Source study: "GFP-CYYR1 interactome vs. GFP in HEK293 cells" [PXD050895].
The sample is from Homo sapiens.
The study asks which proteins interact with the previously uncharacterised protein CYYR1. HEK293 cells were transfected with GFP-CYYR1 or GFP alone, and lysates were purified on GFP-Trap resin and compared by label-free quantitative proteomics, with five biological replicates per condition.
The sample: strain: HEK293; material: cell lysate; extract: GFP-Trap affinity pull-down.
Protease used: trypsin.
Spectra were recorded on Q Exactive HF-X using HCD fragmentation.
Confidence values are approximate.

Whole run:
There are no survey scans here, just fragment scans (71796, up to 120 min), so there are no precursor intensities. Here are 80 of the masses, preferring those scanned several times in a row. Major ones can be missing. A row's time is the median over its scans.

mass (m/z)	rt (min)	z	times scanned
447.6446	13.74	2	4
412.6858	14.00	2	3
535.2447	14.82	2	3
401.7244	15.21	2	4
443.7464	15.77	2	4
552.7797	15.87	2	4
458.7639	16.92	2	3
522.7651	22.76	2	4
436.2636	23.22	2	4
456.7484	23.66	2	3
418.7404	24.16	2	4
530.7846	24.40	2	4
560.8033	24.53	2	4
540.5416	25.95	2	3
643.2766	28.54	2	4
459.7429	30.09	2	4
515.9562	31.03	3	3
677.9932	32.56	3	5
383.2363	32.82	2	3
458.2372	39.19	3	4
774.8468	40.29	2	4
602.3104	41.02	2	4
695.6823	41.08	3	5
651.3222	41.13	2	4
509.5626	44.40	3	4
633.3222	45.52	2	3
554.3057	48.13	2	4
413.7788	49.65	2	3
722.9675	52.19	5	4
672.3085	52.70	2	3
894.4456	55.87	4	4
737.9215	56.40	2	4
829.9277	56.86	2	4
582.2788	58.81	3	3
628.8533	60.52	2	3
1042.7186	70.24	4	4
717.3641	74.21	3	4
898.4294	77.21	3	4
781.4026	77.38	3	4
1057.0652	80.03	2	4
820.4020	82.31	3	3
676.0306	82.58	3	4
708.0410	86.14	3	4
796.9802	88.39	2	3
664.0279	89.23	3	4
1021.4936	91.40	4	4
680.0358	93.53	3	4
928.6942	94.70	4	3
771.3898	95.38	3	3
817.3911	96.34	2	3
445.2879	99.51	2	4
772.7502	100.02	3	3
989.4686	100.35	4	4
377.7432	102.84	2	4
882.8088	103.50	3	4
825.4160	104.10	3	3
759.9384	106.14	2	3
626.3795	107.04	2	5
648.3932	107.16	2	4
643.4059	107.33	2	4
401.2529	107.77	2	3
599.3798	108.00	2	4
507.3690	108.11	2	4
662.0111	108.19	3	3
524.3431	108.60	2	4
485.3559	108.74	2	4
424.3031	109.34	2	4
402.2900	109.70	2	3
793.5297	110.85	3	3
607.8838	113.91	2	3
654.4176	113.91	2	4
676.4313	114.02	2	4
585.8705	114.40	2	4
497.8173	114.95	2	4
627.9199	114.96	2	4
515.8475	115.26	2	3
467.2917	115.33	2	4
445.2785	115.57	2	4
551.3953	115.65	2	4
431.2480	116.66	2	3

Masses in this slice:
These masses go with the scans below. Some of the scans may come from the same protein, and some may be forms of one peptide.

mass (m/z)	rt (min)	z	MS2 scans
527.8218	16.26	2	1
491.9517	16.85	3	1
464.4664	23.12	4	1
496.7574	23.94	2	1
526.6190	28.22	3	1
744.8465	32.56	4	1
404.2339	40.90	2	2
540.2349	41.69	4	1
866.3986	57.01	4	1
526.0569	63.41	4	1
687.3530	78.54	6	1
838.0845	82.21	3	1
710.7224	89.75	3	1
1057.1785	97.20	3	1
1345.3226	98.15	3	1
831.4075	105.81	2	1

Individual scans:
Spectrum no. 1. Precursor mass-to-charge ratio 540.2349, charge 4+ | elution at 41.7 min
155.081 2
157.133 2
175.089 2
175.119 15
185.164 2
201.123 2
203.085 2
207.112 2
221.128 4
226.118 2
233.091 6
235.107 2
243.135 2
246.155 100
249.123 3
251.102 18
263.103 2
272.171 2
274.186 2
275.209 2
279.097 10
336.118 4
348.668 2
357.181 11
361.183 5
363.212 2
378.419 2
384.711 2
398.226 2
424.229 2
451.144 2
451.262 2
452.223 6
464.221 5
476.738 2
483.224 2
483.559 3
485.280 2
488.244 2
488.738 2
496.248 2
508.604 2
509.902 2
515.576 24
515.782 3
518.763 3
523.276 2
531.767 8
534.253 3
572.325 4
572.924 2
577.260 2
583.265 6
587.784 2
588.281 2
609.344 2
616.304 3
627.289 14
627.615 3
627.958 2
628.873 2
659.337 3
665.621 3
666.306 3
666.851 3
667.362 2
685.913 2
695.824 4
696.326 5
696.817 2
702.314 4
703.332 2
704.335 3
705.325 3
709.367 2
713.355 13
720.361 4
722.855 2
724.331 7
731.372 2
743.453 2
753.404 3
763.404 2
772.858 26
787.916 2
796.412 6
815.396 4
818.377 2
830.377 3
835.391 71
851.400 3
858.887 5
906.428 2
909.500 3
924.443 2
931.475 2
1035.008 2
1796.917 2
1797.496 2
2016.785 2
Fragment matches:
175.12  y1
246.16  y2
496.25  y4
476.74  y7²⁺
534.25  y8²⁺
627.29  y9²⁺
695.82  y10²⁺
464.22  y10³⁺
724.33  y11²⁺
483.22  y11³⁺
772.86  y12²⁺
515.58  y12³⁺
830.38  y13²⁺
858.89  y14²⁺
572.92  y14³⁺
665.62  y16³⁺
279.10  b2
251.10  a2
155.08  int. PG
336.12  int. DYG
451.14  int. DYGD
483.56  y11³⁺ isotope
696.33  y10²⁺ isotope
Sequence: YDYGDPGHWDRYHYSAR, very high, 99%

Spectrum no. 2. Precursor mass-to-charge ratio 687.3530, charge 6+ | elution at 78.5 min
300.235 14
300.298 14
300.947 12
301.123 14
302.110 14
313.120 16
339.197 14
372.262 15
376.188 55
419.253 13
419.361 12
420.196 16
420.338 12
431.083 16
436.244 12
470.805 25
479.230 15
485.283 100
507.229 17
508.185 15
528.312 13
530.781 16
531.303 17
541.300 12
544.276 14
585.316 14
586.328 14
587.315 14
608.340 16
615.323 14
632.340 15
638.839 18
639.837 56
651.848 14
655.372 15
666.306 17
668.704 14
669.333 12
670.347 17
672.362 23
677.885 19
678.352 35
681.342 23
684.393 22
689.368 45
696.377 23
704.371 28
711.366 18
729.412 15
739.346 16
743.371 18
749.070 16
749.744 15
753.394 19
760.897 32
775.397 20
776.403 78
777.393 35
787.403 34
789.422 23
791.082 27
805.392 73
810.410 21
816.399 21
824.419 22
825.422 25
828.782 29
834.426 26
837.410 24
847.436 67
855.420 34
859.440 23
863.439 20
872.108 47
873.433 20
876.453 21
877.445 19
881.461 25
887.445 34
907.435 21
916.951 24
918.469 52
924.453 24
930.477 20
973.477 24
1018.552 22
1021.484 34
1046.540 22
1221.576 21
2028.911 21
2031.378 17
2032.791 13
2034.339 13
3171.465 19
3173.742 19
Fragment matches: none
Sequence: unknown

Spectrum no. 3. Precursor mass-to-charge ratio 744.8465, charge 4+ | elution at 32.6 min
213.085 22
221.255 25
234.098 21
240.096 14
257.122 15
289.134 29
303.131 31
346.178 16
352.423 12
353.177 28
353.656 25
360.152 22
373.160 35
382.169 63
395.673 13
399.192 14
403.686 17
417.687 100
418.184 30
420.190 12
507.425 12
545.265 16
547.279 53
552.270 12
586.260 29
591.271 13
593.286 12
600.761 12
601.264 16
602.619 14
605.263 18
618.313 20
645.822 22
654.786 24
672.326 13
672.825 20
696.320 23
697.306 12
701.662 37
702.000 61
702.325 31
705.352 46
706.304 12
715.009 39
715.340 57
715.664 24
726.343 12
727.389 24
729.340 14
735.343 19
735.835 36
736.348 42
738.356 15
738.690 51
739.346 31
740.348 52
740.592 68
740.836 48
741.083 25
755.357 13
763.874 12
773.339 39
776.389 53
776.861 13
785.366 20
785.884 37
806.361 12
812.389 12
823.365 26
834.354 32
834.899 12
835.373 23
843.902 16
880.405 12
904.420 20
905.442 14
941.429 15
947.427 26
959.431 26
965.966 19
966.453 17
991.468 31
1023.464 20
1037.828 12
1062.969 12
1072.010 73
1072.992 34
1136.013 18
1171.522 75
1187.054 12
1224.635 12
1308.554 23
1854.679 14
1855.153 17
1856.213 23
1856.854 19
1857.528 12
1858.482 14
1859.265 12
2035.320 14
Fragment matches:
773.34  y7
959.43  y9
1171.52  y11
586.26  y11²⁺
654.79  y12²⁺
965.97  y18²⁺
1023.46  y19²⁺
1072.01  y20²⁺
715.01  y20³⁺
738.69  y21³⁺
1136.01  y22²⁺
904.42  y26³⁺
696.32  y27⁴⁺
605.26  b6
303.13  b6²⁺
706.30  b7
353.66  b7²⁺
382.17  b8²⁺
834.35  b9
417.69  b9²⁺
373.16  b12³⁺
785.37  b16²⁺
834.90  b17²⁺
602.62  b18³⁺
702.33  b21³⁺
735.34  b22³⁺
941.43  y9-H2O
600.76  b13-H2O²⁺
740.35  precursor-H2O⁴⁺
740.59  precursor-NH3⁴⁺
601.26  b13-H2O²⁺ isotope
715.34  y20³⁺ isotope
Sequence: HGAVCHTGAPDATLHTVHPDSVSSSYSSR, very high, 99%

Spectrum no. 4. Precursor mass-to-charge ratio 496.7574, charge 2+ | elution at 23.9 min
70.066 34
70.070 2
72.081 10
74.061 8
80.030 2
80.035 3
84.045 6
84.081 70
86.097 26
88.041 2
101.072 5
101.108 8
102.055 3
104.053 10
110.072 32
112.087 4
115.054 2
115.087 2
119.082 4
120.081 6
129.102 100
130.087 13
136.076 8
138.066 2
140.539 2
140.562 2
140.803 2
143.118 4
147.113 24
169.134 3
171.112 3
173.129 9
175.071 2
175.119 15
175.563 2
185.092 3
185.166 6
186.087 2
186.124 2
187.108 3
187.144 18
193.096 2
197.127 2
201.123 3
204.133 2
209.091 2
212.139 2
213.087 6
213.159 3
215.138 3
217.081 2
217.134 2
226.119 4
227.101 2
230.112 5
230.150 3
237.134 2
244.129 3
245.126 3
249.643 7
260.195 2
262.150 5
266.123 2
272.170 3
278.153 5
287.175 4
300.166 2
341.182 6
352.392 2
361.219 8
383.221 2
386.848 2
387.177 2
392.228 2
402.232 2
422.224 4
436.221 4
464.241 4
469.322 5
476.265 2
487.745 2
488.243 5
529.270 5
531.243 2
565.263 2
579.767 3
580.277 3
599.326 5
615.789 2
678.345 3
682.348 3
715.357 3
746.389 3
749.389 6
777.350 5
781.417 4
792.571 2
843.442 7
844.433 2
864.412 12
Fragment matches:
147.11  y1
278.15  y2
436.22  y4
565.26  y5
678.35  y6
749.39  y7
864.41  y8
244.13  b2
715.36  b7
129.10  y1-H2O
130.09  y1-NH3
226.12  b2-H2O
227.10  b2-NH3
101.11  a1
287.18  a3
488.24  precursor-NH3²⁺
84.05  imm E-H2O
84.08  imm K-NH3
86.10  imm L/I
88.04  imm D
102.06  imm E
104.05  imm M
Sequence: KDALESAMK, very high, 99%

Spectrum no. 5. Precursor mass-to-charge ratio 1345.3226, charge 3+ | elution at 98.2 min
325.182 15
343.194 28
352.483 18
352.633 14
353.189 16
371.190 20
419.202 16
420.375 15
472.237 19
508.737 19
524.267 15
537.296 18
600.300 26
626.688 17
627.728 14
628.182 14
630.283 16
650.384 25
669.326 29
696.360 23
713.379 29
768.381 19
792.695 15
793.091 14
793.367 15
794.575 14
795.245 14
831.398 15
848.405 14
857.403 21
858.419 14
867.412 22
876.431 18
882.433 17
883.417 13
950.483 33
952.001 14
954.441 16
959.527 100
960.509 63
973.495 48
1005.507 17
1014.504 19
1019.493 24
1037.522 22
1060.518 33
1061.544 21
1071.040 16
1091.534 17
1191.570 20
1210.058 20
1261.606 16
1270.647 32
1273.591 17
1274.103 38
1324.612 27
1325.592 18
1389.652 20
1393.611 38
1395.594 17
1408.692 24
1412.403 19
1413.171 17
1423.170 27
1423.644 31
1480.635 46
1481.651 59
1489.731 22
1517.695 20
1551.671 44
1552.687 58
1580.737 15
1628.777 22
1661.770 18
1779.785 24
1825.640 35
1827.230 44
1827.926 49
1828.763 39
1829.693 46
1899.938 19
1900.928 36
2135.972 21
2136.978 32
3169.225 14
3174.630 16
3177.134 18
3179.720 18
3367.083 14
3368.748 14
Fragment matches:
537.30  y5
650.38  y6
1393.61  y13
1480.64  y14
1551.67  y15
1060.52  y20²⁺
1273.59  y24²⁺
343.19  b3
472.24  b4
600.30  b5
713.38  b6
876.43  b7
1261.61  b10
1389.65  b11
1827.93  b15
325.18  b3-H2O
696.36  b6-NH3
858.42  b7-H2O
1899.94  b34-H2O²⁺
371.19  int. QLE
1274.10  y24²⁺ isotope
1481.65  y14 isotope
1552.69  y15 isotope
Sequence: TQLEQLYQWAQVKPNSNQVNLASCCVM(ox)PPD(-h2o)LTAFAK, very low, 35%; or something unlisted, moderate, 65%

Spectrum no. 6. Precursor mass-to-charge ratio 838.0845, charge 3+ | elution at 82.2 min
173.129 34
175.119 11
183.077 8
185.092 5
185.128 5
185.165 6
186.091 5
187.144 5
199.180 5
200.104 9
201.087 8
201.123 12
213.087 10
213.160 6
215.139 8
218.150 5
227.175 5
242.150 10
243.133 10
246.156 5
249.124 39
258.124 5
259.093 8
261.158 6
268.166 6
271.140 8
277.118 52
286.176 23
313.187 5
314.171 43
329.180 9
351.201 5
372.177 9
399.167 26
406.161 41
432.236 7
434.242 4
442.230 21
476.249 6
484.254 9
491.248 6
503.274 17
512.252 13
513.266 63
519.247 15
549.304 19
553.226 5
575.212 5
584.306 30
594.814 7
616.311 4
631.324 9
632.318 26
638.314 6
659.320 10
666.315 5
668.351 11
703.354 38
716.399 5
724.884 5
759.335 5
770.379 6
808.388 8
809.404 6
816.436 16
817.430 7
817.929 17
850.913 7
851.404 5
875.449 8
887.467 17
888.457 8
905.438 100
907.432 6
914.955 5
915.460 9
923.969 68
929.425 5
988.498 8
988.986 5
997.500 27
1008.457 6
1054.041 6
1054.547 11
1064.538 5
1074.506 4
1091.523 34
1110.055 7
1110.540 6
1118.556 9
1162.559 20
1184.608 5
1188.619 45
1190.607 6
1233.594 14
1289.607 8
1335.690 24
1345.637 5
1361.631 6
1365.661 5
Fragment matches:
1188.62  y10
594.81  y10²⁺
1335.69  y11
668.35  y11²⁺
724.88  y12²⁺
817.93  y13²⁺
875.45  y14²⁺
923.97  y15²⁺
997.50  y16²⁺
1054.04  y17²⁺
1118.56  y18²⁺
277.12  b2
406.16  b3
519.25  b4
666.32  b5
809.40  y13-NH3²⁺
914.96  y15-H2O²⁺
915.46  y15-NH3²⁺
988.50  y16-H2O²⁺
988.99  y16-NH3²⁺
1110.06  y18-NH3²⁺
249.12  a2
491.25  a4
638.31  a5
372.18  int. EEL
399.17  int. PDW
512.25  int. PDWI
659.32  int. PDWIF
1054.55  y17²⁺ isotope
Sequence: FEELFPDWIFPSESERDKIK, high, 90%

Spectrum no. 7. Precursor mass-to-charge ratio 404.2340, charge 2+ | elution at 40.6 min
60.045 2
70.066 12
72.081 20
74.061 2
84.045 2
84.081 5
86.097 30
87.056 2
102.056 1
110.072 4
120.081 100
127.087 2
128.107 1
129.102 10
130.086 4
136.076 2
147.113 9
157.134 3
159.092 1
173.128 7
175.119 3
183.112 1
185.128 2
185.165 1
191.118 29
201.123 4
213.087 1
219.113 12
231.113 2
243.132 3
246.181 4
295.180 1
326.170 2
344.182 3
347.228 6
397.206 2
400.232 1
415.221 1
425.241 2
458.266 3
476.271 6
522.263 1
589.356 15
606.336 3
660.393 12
Fragment matches:
147.11  y1
246.18  y2
347.23  y3
476.27  y4
589.36  y5
295.18  y5²⁺
660.39  y6
219.11  b2
129.10  y1-H2O
130.09  y1-NH3
191.12  a2
157.13  int. AI-CO
173.13  int. TV-CO
183.11  int. TV-H2O
185.13  int. AI
201.12  int. TV
243.13  int. IE
326.17  int. IET-H2O
344.18  int. IET
415.22  int. AIET
72.08  imm V
74.06  imm T
84.05  imm E-H2O
84.08  imm K-NH3
86.10  imm L/I
102.06  imm E
120.08  imm F
Sequence: FAIETVK, very high, 99%

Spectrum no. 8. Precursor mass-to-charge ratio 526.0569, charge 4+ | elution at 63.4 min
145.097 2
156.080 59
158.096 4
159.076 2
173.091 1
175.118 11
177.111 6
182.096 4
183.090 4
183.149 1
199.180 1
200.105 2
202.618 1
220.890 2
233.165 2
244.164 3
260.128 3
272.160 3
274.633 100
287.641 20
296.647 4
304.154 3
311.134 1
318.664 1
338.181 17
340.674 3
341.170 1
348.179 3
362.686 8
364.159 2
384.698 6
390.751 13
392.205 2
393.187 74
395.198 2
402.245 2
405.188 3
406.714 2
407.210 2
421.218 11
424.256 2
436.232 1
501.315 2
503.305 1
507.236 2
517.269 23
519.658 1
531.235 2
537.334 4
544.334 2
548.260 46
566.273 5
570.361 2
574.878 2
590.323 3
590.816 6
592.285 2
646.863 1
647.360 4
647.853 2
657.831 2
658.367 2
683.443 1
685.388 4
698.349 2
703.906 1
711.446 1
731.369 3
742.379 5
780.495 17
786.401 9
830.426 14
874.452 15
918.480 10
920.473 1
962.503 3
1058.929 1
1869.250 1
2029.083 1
Fragment matches:
175.12  y1
402.25  y3
501.32  y4
711.45  y6
590.82  b10²⁺
647.36  b11²⁺
Sequence: RFVLVGDHQQLPPLVLNR, high, 90%

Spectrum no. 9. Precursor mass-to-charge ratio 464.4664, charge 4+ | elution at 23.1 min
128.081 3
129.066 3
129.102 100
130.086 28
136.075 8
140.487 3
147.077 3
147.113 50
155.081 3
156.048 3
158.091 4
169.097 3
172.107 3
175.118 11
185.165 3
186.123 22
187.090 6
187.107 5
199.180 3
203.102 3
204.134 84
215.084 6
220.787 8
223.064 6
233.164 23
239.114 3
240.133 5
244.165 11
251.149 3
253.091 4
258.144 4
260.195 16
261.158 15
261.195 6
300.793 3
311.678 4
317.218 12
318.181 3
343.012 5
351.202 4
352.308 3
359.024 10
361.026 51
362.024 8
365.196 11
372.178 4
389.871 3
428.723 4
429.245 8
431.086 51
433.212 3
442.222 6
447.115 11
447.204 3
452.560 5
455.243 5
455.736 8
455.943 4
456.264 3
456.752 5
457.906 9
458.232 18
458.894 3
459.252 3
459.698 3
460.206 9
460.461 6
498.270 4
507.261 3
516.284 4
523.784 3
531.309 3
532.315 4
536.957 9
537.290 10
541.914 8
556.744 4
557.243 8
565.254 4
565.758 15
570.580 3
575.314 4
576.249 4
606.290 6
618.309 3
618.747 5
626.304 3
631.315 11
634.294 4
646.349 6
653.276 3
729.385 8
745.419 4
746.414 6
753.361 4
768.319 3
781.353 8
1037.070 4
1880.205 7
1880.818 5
Fragment matches:
147.11  y1
606.29  y5
372.18  y6²⁺
428.72  y7²⁺
541.91  y14³⁺
576.25  y15³⁺
129.10  y1-H2O
130.09  y1-NH3
258.14  y2-NH3
215.08  b2-NH3
460.21  precursor-NH3⁴⁺
460.46  precursor-NH3⁴⁺ isotope
Sequence: KCPSTHSEELHDCIQK, high, 90%

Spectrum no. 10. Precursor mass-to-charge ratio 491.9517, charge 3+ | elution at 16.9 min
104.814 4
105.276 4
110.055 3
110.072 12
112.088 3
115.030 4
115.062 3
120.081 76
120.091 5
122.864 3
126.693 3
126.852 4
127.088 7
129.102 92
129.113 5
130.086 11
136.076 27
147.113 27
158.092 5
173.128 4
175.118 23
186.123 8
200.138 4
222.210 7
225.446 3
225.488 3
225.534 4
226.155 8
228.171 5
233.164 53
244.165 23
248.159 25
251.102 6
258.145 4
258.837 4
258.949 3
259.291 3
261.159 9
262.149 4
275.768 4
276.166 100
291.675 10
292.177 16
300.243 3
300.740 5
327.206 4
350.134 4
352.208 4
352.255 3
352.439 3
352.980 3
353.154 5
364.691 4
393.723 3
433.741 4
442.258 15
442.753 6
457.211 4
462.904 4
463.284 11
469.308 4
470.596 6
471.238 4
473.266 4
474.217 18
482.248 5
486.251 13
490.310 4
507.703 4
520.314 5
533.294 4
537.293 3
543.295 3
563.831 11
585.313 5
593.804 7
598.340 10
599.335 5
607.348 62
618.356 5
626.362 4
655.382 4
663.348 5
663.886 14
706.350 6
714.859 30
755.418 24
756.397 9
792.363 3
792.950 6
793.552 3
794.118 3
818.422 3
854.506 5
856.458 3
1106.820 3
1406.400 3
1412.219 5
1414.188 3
Fragment matches:
147.11  y1
244.17  y2
469.31  y4
854.51  y7
520.31  y9²⁺
563.83  y10²⁺
607.35  y11²⁺
663.89  y12²⁺
261.16  b2
129.10  y1-H2O
130.09  y1-NH3
226.16  y2-H2O
598.34  y11-H2O²⁺
655.38  y12-NH3²⁺
233.16  a2
120.08  imm F
Sequence: FLSSGKEQKPKPK, very high, 99%

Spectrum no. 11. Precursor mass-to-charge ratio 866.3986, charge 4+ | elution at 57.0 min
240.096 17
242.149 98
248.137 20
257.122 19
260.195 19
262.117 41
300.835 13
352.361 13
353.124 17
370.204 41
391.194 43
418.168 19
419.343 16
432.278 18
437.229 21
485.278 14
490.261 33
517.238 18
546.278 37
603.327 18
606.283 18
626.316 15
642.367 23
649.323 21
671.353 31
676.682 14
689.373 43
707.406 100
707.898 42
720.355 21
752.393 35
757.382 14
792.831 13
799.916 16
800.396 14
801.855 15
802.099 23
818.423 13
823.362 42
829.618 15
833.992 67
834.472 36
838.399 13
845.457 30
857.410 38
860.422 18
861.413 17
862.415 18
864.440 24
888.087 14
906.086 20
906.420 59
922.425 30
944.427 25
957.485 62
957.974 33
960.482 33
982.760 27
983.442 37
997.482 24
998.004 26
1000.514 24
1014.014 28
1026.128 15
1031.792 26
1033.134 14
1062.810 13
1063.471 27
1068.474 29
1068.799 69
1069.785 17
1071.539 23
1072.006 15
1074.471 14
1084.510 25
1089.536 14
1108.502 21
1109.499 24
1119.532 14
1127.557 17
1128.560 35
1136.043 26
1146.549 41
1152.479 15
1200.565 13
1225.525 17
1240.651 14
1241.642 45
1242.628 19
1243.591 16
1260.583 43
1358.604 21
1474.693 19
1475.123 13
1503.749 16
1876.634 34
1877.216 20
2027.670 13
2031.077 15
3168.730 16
Fragment matches:
437.23  y7²⁺
546.28  y9²⁺
671.35  y11²⁺
799.92  y13²⁺
864.44  y14²⁺
957.49  y15²⁺
1014.01  y16²⁺
1071.54  y17²⁺
1136.04  y18²⁺
1200.57  y19²⁺
1358.60  y23²⁺
906.09  y23³⁺
944.43  y24³⁺
982.76  y25³⁺
1031.79  y26³⁺
1074.47  y27³⁺
242.15  b2
370.20  b3
1127.56  y18-NH3²⁺
906.42  y23³⁺ isotope
Sequence: IQQFDDGGSDEEDIWEEKHIAFTPESQRR, very high, 99%

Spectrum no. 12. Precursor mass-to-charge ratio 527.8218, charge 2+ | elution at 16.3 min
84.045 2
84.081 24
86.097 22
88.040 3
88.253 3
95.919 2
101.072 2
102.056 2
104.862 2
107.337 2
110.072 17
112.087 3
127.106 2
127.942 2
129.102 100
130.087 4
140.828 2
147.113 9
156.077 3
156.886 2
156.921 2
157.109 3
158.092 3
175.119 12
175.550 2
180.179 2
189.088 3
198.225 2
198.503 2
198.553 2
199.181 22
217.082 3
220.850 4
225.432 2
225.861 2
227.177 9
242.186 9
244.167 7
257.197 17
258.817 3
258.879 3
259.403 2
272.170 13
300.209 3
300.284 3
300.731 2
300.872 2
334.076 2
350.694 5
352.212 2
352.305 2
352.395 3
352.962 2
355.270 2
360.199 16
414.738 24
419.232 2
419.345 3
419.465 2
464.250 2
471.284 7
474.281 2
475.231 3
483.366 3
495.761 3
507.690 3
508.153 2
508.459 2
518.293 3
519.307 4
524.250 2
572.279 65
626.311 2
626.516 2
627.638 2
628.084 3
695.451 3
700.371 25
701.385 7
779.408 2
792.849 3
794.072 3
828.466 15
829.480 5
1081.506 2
Fragment matches:
175.12  y1
360.20  y3
475.23  y4
572.28  y5
700.37  y6
350.69  y6²⁺
828.47  y7
414.74  y7²⁺
471.28  y8²⁺
227.18  b2
355.27  b3
483.37  b4
242.19  b4²⁺
695.45  b6
157.11  y1-H2O
158.09  y1-NH3
199.18  a2
519.31  precursor-NH3²⁺
257.20  int. KK
84.05  imm Q-NH3
84.08  imm K-NH3
86.10  imm L/I
88.04  imm D
101.07  imm Q
112.09  imm R-NH3
Sequence: LLKKPDQGR, very high, 99%

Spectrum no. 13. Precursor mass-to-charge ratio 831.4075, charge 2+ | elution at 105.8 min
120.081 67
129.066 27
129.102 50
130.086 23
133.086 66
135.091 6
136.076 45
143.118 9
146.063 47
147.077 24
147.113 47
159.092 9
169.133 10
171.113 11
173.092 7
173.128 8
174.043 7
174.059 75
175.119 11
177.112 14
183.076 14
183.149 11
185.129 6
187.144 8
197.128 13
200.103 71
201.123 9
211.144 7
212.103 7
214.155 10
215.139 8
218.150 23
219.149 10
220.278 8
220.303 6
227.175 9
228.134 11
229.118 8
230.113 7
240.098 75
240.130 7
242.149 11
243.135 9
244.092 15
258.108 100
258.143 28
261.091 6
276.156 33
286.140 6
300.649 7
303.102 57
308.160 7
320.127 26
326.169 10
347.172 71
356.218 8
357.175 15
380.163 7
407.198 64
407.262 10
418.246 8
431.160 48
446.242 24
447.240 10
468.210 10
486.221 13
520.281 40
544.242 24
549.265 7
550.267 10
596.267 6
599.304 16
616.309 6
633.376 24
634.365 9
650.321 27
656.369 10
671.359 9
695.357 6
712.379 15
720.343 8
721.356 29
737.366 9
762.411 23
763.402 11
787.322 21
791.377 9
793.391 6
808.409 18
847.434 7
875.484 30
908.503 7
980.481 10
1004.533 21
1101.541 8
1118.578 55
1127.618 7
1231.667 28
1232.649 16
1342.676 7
Fragment matches:
147.11  y1
276.16  y2
407.20  y3
520.28  y4
762.41  y6
875.48  y7
1004.53  y8
1118.58  y9
1231.67  y10
174.06  b1
303.10  b2
431.16  b3
544.24  b4
787.32  b6
129.10  y1-H2O
130.09  y1-NH3
258.14  y2-H2O
1101.54  y9-NH3
1342.68  y11-NH3
671.36  y11-H2O²⁺
146.06  a1
356.22  int. LEL
357.18  int. LNE
486.22  int. NELE
Sequence: (ac)-MEQLNELELLMEK, very high, 99%

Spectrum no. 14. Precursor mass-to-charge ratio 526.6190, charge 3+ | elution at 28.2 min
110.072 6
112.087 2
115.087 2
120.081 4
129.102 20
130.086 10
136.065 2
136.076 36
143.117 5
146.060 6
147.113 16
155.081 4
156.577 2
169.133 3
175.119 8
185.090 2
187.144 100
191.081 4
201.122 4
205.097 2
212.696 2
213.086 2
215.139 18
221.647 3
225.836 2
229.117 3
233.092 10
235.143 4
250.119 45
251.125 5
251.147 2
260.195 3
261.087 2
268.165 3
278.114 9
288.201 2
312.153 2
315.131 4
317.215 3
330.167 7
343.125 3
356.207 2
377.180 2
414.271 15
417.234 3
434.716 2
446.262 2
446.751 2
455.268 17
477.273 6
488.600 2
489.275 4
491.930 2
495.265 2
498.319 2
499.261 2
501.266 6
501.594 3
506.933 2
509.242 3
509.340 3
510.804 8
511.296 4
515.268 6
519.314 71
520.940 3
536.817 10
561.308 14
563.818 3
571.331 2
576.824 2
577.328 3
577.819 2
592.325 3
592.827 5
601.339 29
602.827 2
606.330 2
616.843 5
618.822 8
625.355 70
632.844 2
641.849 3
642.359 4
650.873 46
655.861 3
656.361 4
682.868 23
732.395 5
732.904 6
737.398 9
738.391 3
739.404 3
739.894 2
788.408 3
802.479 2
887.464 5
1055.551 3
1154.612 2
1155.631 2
Fragment matches:
147.11  y1
260.20  y2
317.22  y3
414.27  y4
577.33  y5
802.48  y7
536.82  y9²⁺
601.34  y10²⁺
650.87  y11²⁺
732.40  y12²⁺
278.11  b2
377.18  b3
501.27  b8²⁺
129.10  y1-H2O
130.09  y1-NH3
592.33  y10-H2O²⁺
592.83  y10-NH3²⁺
642.36  y11-NH3²⁺
261.09  b2-NH3
250.12  a2
520.94  precursor-NH3³⁺
268.17  int. PGI
499.26  int. VENR
112.09  imm R-NH3
136.08  imm Y
Sequence: NYVENRPKYPGIK, very high, 99%

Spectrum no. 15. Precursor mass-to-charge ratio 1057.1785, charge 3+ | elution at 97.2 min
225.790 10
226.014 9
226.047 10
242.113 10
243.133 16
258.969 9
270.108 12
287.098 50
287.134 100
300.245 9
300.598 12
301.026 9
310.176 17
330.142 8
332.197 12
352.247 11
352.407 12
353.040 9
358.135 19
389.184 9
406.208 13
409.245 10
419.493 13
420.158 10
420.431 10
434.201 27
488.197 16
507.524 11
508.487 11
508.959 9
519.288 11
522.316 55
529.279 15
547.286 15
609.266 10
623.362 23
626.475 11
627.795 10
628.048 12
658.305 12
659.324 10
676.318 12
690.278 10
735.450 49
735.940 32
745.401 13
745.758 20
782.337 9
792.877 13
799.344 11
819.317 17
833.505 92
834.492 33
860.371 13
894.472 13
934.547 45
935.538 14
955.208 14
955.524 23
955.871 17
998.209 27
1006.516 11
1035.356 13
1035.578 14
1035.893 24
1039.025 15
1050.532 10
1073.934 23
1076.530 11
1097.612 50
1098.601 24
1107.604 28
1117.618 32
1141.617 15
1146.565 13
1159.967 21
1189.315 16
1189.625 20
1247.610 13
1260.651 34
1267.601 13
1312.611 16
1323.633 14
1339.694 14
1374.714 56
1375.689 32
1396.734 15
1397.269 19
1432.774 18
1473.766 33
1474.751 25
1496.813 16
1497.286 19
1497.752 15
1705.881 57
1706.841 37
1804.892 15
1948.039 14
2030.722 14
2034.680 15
Fragment matches:
522.32  y4
623.36  y5
833.51  y7
934.55  y8
1097.61  y9
1260.65  y10
1374.71  y11
1473.77  y12
1705.88  y14
1146.57  y20²⁺
1247.61  y22²⁺
287.13  b3
434.20  b4
547.29  b5
676.32  b6
894.47  y15-NH3²⁺
270.11  b3-NH3
529.28  b5-H2O
406.21  a4
519.29  a5
332.20  int. AFL
409.25  int. PITP
Sequence: SQAFLEMASEEAAVTMVNYYTPITPHLR, very high, 99%

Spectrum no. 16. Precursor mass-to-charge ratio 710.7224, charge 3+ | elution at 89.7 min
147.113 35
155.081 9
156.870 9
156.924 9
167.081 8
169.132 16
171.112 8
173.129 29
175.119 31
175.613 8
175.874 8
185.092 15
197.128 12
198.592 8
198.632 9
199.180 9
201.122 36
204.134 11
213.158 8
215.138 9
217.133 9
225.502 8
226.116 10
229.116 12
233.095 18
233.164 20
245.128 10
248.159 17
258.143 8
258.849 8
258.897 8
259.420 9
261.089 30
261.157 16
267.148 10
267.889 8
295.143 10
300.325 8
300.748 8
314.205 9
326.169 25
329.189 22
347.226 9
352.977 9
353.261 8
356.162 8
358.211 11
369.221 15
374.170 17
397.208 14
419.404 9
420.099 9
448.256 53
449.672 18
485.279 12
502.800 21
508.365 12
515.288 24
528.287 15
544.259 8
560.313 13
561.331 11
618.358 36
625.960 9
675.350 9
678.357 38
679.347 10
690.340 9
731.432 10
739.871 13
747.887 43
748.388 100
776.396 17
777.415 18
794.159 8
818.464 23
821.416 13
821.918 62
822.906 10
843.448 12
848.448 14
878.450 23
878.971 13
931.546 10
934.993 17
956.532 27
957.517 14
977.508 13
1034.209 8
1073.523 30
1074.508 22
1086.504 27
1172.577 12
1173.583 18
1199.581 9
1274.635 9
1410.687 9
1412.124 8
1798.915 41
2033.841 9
Fragment matches:
147.11  y1
204.13  y2
448.26  y4
561.33  y5
618.36  y6
731.43  y7
818.46  y8
931.55  y9
1086.50  b10
1199.58  b11
747.89  b14-H2O²⁺
748.39  b14-NH3²⁺
776.40  b15-H2O²⁺
258.14  int. SLG
314.21  int. IIS
358.21  int. LPF
Sequence: KIPCDVTEAEIISLGLPFGK, high, 90%

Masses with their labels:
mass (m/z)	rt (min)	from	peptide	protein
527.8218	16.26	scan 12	LLKKPDQGR	VPS35
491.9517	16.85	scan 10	FLSSGKEQKPKPK	DIDO1
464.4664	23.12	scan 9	KCPSTHSEELHDCIQK	GCLM
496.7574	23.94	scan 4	KDALESAMK	SEC16A
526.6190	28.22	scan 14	NYVENRPKYPGIK	MAPK9
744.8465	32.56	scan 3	HGAVCHTGAPDATLHTVHPDSVSSSYSSR	SEC16A
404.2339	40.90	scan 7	FAIETVK	MTPAP
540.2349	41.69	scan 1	YDYGDPGHWDRYHYSAR	SEC16A
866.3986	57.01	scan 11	IQQFDDGGSDEEDIWEEKHIAFTPESQRR	PPP6R3
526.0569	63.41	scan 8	RFVLVGDHQQLPPLVLNR	DNA2
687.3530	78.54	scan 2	no label	-
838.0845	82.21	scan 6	FEELFPDWIFPSESERDKIK	MAPK9
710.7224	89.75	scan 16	KIPCDVTEAEIISLGLPFGK	PTBP3
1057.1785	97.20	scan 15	SQAFLEMASEEAAVTMVNYYTPITPHLR	PTBP3
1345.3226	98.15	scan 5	TQLEQLYQWAQVKPNSNQVNLASCCVM(ox)PPD(-h2o)LTAFAK (only a guess)	GCLM, if the peptide is right
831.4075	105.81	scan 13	(ac)-MEQLNELELLMEK	DNA2

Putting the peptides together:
- Scans 1, 3 and 4: 3 peptides of Protein transport protein Sec16A (SEC16A, O15027). These scans cover residues 500-528, 1264-1280 and 1631-1639 of its 2357 residues.
- Scans 6 and 14: 2 peptides of Mitogen-activated protein kinase 9 (MAPK9, P45984). These scans cover residues 258-290 of its 424 residues.
- Scans 8 and 13: 2 peptides of DNA replication ATP-dependent helicase/nuclease DNA2 (DNA2, P51530). These scans cover residues 1-13 and 781-798 of its 1060 residues.
- Scans 15 and 16: 2 peptides of Polypyrimidine tract-binding protein 3 (PTBP3, O95758). These scans cover residues 65-84 and 95-122 of its 552 residues.